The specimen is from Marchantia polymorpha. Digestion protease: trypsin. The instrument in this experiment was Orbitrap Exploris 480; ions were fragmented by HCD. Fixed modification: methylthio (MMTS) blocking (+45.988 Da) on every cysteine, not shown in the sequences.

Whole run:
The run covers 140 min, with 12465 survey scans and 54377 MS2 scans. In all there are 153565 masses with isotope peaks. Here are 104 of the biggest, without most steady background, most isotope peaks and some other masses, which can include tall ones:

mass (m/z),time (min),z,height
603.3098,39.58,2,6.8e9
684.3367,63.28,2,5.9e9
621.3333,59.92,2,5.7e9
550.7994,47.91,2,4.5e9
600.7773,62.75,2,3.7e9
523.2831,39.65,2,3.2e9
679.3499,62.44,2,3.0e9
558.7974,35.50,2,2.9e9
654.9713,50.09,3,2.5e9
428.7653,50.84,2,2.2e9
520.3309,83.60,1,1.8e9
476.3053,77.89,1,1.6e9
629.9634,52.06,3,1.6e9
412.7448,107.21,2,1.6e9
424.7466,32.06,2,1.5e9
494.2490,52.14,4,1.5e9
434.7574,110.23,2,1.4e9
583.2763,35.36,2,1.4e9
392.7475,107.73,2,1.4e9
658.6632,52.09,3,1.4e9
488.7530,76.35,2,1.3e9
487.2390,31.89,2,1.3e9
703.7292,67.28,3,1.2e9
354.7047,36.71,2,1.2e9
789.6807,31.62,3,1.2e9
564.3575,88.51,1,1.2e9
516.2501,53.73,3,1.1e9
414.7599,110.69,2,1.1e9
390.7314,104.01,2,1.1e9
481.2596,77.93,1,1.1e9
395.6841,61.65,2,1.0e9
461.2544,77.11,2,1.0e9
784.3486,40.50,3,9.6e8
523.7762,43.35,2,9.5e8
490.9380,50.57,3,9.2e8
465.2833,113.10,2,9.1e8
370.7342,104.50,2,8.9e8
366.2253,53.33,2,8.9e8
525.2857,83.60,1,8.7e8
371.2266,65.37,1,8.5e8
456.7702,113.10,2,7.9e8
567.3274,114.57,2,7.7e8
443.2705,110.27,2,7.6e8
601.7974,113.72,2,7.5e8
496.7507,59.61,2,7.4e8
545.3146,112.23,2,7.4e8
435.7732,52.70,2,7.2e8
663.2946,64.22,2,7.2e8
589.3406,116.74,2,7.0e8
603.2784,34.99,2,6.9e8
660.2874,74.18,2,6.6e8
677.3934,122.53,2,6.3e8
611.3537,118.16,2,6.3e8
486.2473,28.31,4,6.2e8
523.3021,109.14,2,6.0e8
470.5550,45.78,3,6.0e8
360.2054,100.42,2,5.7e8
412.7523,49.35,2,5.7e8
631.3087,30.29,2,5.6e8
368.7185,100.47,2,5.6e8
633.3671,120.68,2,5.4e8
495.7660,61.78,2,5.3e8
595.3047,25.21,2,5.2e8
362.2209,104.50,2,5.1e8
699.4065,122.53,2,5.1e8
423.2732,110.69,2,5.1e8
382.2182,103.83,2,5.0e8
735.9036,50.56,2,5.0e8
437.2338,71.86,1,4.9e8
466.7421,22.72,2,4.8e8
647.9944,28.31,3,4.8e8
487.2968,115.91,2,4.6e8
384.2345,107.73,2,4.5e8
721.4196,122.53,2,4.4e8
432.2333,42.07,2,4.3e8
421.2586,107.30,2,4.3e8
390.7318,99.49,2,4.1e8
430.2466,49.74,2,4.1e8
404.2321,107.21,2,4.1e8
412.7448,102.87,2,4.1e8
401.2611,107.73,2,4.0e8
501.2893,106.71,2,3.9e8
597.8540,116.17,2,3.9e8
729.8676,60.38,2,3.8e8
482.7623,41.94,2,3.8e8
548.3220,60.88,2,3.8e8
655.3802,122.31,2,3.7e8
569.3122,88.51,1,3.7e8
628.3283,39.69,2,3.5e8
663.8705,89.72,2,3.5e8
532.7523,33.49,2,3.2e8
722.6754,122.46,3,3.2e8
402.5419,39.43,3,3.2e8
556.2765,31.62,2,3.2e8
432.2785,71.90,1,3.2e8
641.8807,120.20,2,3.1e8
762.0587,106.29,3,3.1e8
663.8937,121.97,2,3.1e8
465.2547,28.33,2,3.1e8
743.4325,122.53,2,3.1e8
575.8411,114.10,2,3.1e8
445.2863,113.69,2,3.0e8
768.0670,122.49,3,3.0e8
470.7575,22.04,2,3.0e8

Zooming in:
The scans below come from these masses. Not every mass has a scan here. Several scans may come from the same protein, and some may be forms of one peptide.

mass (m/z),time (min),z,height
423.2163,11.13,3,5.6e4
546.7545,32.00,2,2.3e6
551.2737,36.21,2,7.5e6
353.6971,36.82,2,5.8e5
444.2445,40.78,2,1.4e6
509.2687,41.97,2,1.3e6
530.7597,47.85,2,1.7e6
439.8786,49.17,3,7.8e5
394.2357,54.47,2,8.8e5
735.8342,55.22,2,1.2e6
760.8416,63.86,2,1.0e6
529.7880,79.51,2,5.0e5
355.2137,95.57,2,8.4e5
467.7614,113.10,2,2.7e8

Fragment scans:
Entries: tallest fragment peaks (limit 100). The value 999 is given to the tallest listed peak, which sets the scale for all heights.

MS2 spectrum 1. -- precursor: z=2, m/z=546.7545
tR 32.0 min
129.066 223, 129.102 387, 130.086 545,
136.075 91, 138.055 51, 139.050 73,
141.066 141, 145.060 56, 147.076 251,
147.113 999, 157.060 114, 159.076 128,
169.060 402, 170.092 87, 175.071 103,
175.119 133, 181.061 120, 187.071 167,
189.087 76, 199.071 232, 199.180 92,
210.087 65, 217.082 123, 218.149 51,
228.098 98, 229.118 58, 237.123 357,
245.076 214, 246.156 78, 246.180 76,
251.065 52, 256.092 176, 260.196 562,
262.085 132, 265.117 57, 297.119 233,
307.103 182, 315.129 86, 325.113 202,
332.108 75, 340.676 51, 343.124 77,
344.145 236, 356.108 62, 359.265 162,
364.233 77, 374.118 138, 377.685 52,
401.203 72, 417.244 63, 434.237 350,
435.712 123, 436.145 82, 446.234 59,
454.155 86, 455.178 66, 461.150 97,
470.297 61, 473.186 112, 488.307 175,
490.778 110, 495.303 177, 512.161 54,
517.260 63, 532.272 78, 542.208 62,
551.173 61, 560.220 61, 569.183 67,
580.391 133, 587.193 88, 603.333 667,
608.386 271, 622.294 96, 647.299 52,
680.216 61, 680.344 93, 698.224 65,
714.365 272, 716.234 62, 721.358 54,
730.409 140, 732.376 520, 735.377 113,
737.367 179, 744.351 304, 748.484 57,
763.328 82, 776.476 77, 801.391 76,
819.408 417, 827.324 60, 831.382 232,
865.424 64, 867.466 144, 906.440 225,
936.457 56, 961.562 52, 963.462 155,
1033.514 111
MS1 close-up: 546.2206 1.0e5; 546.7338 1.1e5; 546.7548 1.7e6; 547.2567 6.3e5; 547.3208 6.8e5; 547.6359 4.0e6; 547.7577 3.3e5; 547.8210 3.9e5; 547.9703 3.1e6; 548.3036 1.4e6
Assigned peaks: 147.11 -> y1, 260.20 -> y2, 359.27 -> y3, 488.31 -> y4, 603.33 -> y5, 732.38 -> y6, 819.41 -> y7, 906.44 -> y8, 963.46 -> y9, 187.07 -> b2, 129.10 -> y1-H2O, 130.09 -> y1-NH3, 470.30 -> y4-H2O, 714.37 -> y6-H2O, 801.39 -> y7-H2O, 401.20 -> y7-H2O++, 169.06 -> b2-H2O, 256.09 -> b3-H2O, 343.12 -> b4-H2O, 587.19 -> b6-H2O, 716.23 -> b7-H2O, 159.08 -> a2, 332.11 -> int SED, 344.15 -> int DEV, 356.11 -> int EDE-H2O, 374.12 -> int EDE, 461.15 -> int SEDE, 473.19 -> int EDEV
Matches:
#1 EGSSEDEVIK [99%]
Source protein: Uncharacterized protein (AXG93_4689s1230, A0A176WKF0)
Looks chimeric with: RPVAAIPAQGPHAEAR (3+, m/z 547.64): 175.12 -> y1, 246.16 -> y2, 446.23 -> y4, 495.30 -> b5, 608.39 -> b6, 680.34 -> y6, 737.37 -> y7, 776.48 -> b8, 865.42 -> y8, 936.46 -> y9, 961.56 -> b10, 1033.51 -> y10

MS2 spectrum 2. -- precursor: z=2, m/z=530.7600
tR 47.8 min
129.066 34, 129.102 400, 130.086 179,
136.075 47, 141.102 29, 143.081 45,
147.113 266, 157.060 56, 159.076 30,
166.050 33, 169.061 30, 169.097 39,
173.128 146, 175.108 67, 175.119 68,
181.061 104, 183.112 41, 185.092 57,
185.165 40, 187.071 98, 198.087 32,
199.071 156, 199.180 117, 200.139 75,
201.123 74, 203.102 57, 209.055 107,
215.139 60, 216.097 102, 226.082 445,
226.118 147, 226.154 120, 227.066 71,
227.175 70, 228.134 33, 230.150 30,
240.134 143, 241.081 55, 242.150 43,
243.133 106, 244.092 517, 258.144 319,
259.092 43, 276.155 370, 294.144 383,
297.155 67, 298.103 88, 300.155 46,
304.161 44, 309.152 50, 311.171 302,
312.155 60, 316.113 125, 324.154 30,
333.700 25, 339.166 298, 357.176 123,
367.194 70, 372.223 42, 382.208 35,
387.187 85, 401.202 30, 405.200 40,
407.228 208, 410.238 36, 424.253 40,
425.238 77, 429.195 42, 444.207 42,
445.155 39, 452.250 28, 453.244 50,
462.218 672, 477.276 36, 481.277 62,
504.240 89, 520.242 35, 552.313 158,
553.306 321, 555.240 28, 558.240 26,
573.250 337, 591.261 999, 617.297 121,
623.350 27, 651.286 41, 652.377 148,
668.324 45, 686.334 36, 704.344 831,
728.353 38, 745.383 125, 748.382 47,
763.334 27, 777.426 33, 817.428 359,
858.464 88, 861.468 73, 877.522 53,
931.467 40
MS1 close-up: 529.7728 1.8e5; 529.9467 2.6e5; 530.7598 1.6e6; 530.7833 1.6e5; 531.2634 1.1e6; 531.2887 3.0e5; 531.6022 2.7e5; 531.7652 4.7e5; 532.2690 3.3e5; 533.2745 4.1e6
Assigned peaks: 147.11 -> y1, 276.16 -> y2, 405.20 -> y3, 462.22 -> y4, 591.26 -> y5, 704.34 -> y6, 817.43 -> y7, 931.47 -> y8, 244.09 -> b2, 357.18 -> b3, 129.10 -> y1-H2O, 130.09 -> y1-NH3, 258.14 -> y2-H2O, 387.19 -> y3-H2O, 444.21 -> y4-H2O, 573.25 -> y5-H2O, 686.33 -> y6-H2O, 226.08 -> b2-H2O, 227.07 -> b2-NH3, 339.17 -> b3-H2O, 452.25 -> b4-H2O, 216.10 -> a2, 159.08 -> int EG-CO, 169.06 -> int EG-H2O, 187.07 -> int EG, 199.18 -> int LL-CO, 200.14 -> int NL-CO, 215.14 -> int LE-CO, 227.18 -> int LL, 228.13 -> int NL, 241.08 -> int EE-H2O, 243.13 -> int LE, 259.09 -> int EE, 298.10 -> int EGE-H2O, 300.16 -> int LEG, 316.11 -> int EGE, 429.20 -> int LEGE, 445.16 -> int EGEE
Matches:
#1 ENLLEGEEK [99%]
Source protein: Uncharacterized protein (AXG93_4689s1230, A0A176WKF0)

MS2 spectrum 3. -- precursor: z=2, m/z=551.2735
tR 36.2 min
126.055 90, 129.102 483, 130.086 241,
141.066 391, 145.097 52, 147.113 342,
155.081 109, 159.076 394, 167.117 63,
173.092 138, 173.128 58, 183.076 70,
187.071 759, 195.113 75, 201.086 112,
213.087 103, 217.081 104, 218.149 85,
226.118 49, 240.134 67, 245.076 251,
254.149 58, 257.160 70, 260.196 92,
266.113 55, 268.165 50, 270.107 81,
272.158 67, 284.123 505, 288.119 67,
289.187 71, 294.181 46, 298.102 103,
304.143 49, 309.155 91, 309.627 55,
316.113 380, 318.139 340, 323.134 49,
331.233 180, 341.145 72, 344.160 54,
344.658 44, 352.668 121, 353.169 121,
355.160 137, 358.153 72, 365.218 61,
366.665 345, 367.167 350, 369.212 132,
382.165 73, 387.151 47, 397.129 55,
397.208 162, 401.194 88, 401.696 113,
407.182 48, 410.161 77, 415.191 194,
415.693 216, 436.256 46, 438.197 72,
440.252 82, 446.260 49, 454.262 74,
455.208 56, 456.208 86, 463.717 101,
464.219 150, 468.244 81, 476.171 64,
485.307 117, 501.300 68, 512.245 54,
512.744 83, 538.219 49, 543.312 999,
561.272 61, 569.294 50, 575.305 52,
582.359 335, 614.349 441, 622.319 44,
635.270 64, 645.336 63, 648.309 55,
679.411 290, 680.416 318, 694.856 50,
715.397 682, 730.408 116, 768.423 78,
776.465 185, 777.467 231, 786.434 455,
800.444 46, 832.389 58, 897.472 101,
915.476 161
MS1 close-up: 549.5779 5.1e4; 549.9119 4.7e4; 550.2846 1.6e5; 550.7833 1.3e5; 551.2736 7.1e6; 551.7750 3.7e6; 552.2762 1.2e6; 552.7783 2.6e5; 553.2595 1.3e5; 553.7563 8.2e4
Assigned peaks: 147.11 -> y1, 260.20 -> y2, 331.23 -> y3, 446.26 -> y4, 543.31 -> y5, 272.16 -> y5++, 614.35 -> y6, 715.40 -> y7, 786.43 -> y8, 915.48 -> y9, 187.07 -> b2, 316.11 -> b3, 387.15 -> b4, 129.10 -> y1-H2O, 130.09 -> y1-NH3, 768.42 -> y8-H2O, 897.47 -> y9-H2O, 298.10 -> b3-H2O, 159.08 -> a2, 288.12 -> a3, 284.12 -> int APD, 355.16 -> int APDA, 397.21 -> int PDAI
Matches:
#1 ADEATAPDAIK [99%]
Source protein: Uncharacterized protein (AXG93_1923s1160, A0A176VCI4)

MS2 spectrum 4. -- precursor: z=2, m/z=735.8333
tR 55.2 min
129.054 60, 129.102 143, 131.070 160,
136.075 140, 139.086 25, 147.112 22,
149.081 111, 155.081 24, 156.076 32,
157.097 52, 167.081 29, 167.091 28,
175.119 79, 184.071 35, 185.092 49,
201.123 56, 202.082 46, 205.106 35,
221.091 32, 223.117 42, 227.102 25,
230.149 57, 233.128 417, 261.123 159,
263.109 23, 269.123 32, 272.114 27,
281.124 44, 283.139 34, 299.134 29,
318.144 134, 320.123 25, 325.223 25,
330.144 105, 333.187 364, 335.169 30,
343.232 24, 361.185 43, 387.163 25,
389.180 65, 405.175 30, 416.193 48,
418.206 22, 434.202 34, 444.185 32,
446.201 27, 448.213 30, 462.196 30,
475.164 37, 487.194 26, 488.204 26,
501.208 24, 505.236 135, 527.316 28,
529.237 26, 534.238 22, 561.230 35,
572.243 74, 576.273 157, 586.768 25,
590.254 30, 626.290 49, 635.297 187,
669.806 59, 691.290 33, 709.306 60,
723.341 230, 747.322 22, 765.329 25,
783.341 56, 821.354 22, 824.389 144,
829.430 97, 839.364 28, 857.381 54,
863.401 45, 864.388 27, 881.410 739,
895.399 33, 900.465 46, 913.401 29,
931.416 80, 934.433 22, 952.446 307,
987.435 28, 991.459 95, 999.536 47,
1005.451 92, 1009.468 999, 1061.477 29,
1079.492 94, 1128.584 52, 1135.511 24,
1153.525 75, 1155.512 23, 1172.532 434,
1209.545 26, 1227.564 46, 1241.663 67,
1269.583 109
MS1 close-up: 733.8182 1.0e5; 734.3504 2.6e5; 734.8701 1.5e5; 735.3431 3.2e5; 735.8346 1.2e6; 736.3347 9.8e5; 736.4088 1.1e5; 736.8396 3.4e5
Assigned peaks: 175.12 -> y1, 333.19 -> y3, 448.21 -> y4, 505.24 -> y5, 576.27 -> y6, 723.34 -> y7, 824.39 -> y8, 881.41 -> y9, 952.45 -> y10, 1009.47 -> y11, 1172.53 -> y12, 586.77 -> y12++, 1269.58 -> y13, 635.30 -> y13++, 202.08 -> b3, 299.13 -> b4, 462.20 -> b5, 590.25 -> b7, 895.40 -> b10, 488.20 -> y5-NH3, 863.40 -> y9-H2O, 864.39 -> y9-NH3, 934.43 -> y10-H2O, 991.46 -> y11-H2O, 1155.51 -> y12-NH3, 626.29 -> y13-H2O++, 669.81 -> y14-H2O++, 184.07 -> b3-H2O, 281.12 -> b4-H2O, 444.19 -> b5-H2O, 501.21 -> b6-H2O, 572.24 -> b7-H2O, 434.20 -> a5, 157.10 -> int SP-CO, 167.08 -> int SP-H2O, 185.09 -> int SP, 221.09 -> int YG, 233.13 -> int PY-CO, 261.12 -> int PY, 318.14 -> int PYG, 389.18 -> int PYGA, 405.18 -> int GSPY, 446.20 -> int PYGAG, 136.08 -> imm. Y
Matches:
#1 GGSPYGAGTFAGDGTR [99%]
Source protein: NAD(P)H dehydrogenase (quinone) (AXG93_4085s1300, A0A176WHV2)

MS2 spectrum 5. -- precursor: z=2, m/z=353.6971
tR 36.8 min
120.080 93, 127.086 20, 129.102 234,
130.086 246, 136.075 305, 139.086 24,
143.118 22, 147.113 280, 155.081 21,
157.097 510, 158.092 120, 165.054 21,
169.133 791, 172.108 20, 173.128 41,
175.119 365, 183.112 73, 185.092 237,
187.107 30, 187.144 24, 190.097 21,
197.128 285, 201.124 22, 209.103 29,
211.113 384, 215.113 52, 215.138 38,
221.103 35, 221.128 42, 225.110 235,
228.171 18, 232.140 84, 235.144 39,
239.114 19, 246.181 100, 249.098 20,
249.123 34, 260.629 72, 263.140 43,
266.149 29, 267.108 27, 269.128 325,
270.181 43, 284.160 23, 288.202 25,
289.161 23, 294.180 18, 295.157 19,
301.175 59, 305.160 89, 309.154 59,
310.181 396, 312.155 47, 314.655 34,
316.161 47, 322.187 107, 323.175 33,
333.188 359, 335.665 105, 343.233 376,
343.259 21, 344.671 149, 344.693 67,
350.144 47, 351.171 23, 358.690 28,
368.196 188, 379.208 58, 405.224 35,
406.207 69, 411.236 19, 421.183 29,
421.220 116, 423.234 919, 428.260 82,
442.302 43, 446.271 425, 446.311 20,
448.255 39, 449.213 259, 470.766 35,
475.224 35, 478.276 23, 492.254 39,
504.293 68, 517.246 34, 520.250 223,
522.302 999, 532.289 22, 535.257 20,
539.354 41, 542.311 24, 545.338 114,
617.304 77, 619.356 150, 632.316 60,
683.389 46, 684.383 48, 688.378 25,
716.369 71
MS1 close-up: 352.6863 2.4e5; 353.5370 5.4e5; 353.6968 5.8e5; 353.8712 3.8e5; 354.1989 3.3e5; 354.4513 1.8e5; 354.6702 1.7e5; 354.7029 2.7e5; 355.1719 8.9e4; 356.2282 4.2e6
Assigned peaks: no assignments
Matches: no reliable match

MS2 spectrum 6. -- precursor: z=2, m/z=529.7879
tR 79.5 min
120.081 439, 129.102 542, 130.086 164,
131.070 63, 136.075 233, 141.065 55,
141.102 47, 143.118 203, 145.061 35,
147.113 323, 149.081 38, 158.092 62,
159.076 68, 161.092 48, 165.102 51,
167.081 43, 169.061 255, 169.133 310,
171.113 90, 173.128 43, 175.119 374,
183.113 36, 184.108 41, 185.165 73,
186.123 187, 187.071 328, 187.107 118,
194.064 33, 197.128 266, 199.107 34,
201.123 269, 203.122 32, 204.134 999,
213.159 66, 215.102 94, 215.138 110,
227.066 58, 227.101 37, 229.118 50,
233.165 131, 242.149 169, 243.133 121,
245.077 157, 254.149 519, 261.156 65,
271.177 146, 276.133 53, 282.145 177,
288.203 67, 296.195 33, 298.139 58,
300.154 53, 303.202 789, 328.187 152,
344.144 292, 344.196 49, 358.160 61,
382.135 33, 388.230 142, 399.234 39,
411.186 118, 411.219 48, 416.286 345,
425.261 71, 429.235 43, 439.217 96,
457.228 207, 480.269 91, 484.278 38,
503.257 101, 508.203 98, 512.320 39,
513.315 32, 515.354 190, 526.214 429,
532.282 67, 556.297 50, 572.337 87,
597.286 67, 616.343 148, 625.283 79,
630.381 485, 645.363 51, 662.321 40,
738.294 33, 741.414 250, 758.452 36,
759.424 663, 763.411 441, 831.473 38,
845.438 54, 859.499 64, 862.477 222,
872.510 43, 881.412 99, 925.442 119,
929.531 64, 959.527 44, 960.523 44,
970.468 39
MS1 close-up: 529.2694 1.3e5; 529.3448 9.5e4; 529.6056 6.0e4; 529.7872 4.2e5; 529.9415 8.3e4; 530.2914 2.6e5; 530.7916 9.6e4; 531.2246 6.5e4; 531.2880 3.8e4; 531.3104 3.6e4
Assigned peaks: 147.11 -> y1, 204.13 -> y2, 303.20 -> y3, 416.29 -> y4, 515.35 -> y5, 630.38 -> y6, 759.42 -> y7, 872.51 -> y8, 929.53 -> y9, 187.07 -> b2, 300.15 -> b3, 129.10 -> y1-H2O, 130.09 -> y1-NH3, 186.12 -> y2-H2O, 187.11 -> y2-NH3, 741.41 -> y7-H2O, 169.06 -> b2-H2O, 282.15 -> b3-H2O, 411.19 -> b4-H2O, 526.21 -> b5-H2O, 625.28 -> b6-H2O, 159.08 -> a2, 328.19 -> int DVI, 344.14 -> int EDV, 358.16 -> int IED, 457.23 -> int IEDV
Matches:
#1 EGIEDVIVGK [99%]
Source protein: Crooked neck protein (Mp_6g08750, A0AAF6BQ02)

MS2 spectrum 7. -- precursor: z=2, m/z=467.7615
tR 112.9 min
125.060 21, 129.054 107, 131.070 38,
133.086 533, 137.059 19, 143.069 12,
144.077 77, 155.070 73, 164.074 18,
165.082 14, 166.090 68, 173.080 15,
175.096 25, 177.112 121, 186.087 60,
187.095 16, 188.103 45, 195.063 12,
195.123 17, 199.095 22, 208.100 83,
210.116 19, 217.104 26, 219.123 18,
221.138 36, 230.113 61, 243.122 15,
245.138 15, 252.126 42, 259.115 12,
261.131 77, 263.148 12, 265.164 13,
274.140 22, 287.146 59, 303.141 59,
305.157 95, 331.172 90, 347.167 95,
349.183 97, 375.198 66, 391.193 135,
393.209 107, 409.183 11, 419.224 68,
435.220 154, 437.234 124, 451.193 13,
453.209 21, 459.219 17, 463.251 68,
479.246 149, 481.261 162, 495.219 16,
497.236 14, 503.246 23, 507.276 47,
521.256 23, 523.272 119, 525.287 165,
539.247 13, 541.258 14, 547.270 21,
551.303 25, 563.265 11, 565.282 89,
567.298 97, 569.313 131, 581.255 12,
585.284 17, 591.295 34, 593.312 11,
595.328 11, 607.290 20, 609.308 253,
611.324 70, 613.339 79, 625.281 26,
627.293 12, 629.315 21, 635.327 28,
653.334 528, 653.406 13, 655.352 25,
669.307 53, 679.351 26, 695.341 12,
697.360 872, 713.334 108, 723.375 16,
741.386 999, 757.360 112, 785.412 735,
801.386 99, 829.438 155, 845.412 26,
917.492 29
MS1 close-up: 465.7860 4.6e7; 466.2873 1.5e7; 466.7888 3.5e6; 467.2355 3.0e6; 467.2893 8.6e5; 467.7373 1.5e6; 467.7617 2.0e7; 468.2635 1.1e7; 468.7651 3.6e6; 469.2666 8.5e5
Assigned peaks: no assignments
Matches: no confident match

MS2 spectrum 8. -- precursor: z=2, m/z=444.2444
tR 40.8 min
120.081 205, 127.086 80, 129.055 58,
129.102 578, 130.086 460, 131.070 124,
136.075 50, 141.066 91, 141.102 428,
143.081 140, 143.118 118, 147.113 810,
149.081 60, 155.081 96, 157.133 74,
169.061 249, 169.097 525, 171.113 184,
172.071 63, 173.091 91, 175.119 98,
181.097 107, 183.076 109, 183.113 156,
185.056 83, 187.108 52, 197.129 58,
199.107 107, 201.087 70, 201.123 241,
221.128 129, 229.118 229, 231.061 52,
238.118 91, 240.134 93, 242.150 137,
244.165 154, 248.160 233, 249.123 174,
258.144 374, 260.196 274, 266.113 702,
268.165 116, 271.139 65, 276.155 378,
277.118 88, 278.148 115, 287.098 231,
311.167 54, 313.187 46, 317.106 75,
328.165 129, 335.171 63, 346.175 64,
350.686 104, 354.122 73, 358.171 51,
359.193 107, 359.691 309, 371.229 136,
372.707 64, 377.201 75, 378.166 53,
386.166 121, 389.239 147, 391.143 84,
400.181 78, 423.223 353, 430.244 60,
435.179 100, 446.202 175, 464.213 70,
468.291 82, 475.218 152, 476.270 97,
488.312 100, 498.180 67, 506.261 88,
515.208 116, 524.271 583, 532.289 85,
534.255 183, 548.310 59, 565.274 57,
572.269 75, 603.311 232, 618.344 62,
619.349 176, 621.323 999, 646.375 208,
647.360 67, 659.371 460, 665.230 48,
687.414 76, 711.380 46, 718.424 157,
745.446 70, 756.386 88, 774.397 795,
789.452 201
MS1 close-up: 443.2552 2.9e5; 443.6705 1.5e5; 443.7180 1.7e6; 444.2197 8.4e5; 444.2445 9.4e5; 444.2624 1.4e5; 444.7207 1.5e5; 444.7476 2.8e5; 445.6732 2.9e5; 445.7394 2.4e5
Assigned peaks: 147.11 -> y1, 260.20 -> y2, 389.24 -> y3, 488.31 -> y4, 659.37 -> y6, 774.40 -> y7, 229.12 -> b2, 400.18 -> b4, 129.10 -> y1-H2O, 130.09 -> y1-NH3, 371.23 -> y3-H2O, 756.39 -> y7-H2O, 201.12 -> a2, 258.14 -> a3, 271.14 -> int GNV, 287.10 -> int DGN, 386.17 -> int DGNV
Matches:
#1 IDGNVELK [99%]
Source protein: Uncharacterized protein (AXG93_4689s1230, A0A176WKF0)

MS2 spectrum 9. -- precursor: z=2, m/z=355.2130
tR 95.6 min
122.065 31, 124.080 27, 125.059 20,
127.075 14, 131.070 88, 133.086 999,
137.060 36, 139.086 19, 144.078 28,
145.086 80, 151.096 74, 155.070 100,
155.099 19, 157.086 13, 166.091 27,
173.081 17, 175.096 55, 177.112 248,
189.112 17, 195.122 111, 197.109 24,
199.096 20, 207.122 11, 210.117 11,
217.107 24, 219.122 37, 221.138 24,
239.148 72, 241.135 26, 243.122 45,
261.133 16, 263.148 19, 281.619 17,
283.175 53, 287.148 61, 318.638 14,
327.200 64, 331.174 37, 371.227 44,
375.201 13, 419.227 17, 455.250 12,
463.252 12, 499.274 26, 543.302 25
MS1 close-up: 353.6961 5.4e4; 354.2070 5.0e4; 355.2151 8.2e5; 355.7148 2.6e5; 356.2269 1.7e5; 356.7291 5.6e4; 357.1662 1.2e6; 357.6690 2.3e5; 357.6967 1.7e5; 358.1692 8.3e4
Assigned peaks: no assignments
Matches: unknown

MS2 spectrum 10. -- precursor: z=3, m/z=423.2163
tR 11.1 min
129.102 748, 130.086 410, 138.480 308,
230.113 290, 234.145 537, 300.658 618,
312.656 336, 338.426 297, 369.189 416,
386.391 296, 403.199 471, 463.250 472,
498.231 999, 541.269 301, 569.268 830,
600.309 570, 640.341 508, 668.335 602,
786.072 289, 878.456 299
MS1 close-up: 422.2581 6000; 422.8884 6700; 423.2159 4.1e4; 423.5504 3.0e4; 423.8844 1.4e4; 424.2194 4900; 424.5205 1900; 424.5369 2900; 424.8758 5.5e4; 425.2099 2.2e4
Assigned peaks: 234.15 -> y2, 463.25 -> y4, 600.31 -> y5, 300.66 -> y5++, 369.19 -> b3, 498.23 -> b4, 569.27 -> b5, 668.34 -> b6, 403.20 -> b7++, 129.10 -> y1-H2O, 130.09 -> y1-NH3, 541.27 -> a5, 640.34 -> a6, 230.11 -> int TQ
Matches:
#1 RPDEAVHTQSK [99%]
Source protein: ER membrane protein complex subunit 1 (AXG93_4094s1010, A0A176VXH6)

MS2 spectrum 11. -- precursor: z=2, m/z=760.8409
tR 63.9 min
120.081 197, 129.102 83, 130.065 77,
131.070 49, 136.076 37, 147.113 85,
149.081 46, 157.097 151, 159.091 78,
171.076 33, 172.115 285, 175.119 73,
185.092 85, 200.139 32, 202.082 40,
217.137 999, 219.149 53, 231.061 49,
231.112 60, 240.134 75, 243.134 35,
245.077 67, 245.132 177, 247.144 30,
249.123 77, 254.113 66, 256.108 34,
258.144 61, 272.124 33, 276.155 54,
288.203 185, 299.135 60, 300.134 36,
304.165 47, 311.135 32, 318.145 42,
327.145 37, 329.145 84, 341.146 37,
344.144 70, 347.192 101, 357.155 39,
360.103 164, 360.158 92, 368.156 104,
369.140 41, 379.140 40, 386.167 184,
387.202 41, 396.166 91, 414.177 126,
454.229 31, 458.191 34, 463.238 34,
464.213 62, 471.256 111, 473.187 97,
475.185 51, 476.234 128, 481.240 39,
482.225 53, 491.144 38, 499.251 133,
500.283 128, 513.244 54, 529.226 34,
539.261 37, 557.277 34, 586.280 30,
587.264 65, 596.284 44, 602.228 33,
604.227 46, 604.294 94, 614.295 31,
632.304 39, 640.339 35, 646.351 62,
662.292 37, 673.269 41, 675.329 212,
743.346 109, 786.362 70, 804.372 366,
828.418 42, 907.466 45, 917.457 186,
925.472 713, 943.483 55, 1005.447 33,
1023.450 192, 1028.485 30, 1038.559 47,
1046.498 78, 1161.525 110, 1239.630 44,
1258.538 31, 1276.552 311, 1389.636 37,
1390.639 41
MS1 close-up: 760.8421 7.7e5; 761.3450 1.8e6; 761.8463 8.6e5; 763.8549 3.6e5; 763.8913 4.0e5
Assigned peaks: 147.11 -> y1, 276.16 -> y2, 347.19 -> y3, 476.23 -> y4, 604.29 -> y5, 675.33 -> y6, 804.37 -> y7, 917.46 -> y8, 1046.50 -> y9, 1161.53 -> y10, 1276.55 -> y11, 1389.64 -> y12, 245.13 -> b2, 360.16 -> b3, 475.19 -> b4, 604.23 -> b5, 129.10 -> y1-H2O, 258.14 -> y2-H2O, 586.28 -> y5-H2O, 587.26 -> y5-NH3, 786.36 -> y7-H2O, 1028.49 -> y9-H2O, 1258.54 -> y11-H2O, 217.14 -> a2, 311.14 -> int EAQ-H2O, 329.15 -> int EAQ, 344.14 -> int LDD, 360.10 -> int DDE, 473.19 -> int LDDE, 1390.64 -> y12 iso1
Matches:
#1 MLDDEIEAQEAEK [99%]
Source protein: Uncharacterized protein (AXG93_4689s1230, A0A176WKF0)

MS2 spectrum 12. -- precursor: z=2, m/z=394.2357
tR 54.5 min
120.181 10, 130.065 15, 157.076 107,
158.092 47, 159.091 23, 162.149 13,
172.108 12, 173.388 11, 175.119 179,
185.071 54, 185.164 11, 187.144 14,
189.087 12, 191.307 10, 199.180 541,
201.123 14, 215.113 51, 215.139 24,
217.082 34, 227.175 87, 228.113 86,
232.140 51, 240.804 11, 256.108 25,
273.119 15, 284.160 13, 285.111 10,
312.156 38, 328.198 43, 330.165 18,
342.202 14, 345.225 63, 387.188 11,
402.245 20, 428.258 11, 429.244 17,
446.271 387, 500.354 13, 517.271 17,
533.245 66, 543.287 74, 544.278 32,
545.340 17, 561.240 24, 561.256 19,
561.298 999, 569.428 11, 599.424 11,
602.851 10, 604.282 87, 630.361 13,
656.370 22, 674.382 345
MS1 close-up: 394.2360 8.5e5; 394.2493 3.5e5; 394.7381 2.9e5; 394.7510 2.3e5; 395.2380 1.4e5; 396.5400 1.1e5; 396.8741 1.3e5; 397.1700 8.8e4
Assigned peaks: 175.12 -> y1, 232.14 -> y2, 345.23 -> y3, 446.27 -> y4, 561.30 -> y5, 674.38 -> y6, 227.18 -> b2, 342.20 -> b3, 158.09 -> y1-NH3, 215.11 -> y2-NH3, 328.20 -> y3-NH3, 428.26 -> y4-H2O, 429.24 -> y4-NH3, 543.29 -> y5-H2O, 656.37 -> y6-H2O, 199.18 -> a2, 187.14 -> int TL-CO, 189.09 -> int DT-CO, 215.14 -> int TL, 217.08 -> int DT, 312.16 -> int LDT-H2O, 330.17 -> int LDT, 387.19 -> int DTLG
Matches:
#1 LLDTLGR [95%]
Source protein: ATP phosphoribosyltransferase (AXG93_1468s1020, A0A176W443)

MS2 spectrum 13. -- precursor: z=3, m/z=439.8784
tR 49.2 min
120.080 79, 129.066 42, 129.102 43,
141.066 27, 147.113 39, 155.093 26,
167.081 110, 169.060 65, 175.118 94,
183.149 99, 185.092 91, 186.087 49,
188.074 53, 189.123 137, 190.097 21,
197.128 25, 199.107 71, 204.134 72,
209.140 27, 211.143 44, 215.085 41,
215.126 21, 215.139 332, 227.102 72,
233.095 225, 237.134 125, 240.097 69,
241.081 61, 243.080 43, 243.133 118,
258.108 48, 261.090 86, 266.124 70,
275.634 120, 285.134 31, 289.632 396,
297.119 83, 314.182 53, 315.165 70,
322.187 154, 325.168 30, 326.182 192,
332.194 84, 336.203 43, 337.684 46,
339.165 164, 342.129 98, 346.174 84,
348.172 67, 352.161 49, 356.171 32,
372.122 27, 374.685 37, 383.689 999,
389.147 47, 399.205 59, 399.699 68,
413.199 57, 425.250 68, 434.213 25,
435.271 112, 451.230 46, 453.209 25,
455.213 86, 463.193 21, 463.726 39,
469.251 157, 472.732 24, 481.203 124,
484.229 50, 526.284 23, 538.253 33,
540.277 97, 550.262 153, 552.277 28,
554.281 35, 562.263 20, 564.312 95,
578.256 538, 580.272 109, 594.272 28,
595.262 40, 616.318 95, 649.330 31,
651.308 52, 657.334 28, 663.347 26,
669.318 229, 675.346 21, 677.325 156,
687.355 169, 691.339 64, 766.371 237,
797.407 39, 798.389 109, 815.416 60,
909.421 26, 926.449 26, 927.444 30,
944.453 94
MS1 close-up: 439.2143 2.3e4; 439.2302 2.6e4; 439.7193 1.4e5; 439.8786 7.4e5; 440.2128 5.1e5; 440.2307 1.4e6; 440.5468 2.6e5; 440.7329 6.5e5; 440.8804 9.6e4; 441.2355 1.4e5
Assigned peaks: 147.11 -> y1, 204.13 -> y2, 332.19 -> y3, 469.25 -> y4, 616.32 -> y5, 687.36 -> y6, 815.42 -> y7, 944.45 -> y8, 472.73 -> y8++, 538.25 -> y9++, 243.13 -> b2, 129.10 -> y1-H2O, 314.18 -> y3-H2O, 315.17 -> y3-NH3, 798.39 -> y7-NH3, 399.70 -> y7-NH3++, 926.45 -> y8-H2O, 463.73 -> y8-H2O++, 215.14 -> a2, 356.17 -> int AFH, 389.15 -> int MEQ, 484.23 -> int QAFH, 120.08 -> imm. F
Matches:
#1 LEMEQAFHQGK [99%]
Source protein: NAD(P)H dehydrogenase (quinone) (AXG93_4085s1300, A0A176WHV2)

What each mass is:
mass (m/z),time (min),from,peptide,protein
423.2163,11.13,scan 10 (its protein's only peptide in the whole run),RPDEAVHTQSK,ER membrane protein complex subunit 1 (A0A176VXH6) (rests on one peptide)
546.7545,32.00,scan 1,EGSSEDEVIK,Uncharacterized protein (A0A176WKF0)
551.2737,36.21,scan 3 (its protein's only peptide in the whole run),ADEATAPDAIK,Uncharacterized protein (A0A176VCI4) (rests on one peptide)
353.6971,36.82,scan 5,not assigned,-
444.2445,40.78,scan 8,IDGNVELK,Uncharacterized protein (A0A176WKF0)
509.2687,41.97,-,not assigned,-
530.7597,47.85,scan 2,ENLLEGEEK,Uncharacterized protein (A0A176WKF0)
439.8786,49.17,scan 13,LEMEQAFHQGK,NAD(P)H dehydrogenase (quinone) (A0A176WHV2)
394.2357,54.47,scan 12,LLDTLGR,ATP phosphoribosyltransferase (A0A176W443)
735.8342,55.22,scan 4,GGSPYGAGTFAGDGTR,NAD(P)H dehydrogenase (quinone) (A0A176WHV2)
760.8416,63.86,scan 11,MLDDEIEAQEAEK,Uncharacterized protein (A0A176WKF0)
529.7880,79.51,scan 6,EGIEDVIVGK,Crooked neck protein (A0AAF6BQ02)
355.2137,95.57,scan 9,not assigned,-
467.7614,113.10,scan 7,"probably a PEG-type polymer or detergent, one of a series with steps of C2H4O",-

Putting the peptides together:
- Scans 1, 2, 8 and 11: 4 peptides of Uncharacterized protein (AXG93_4689s1230, A0A176WKF0). These scans cover residues 1-13, 22-30, 512-521 and 1095-1102 of its 1344 residues.
- Scans 4 and 13: 2 peptides of NAD(P)H dehydrogenase (quinone) (AXG93_4085s1300, A0A176WHV2). These scans cover residues 160-175 and 180-190 of its 204 residues.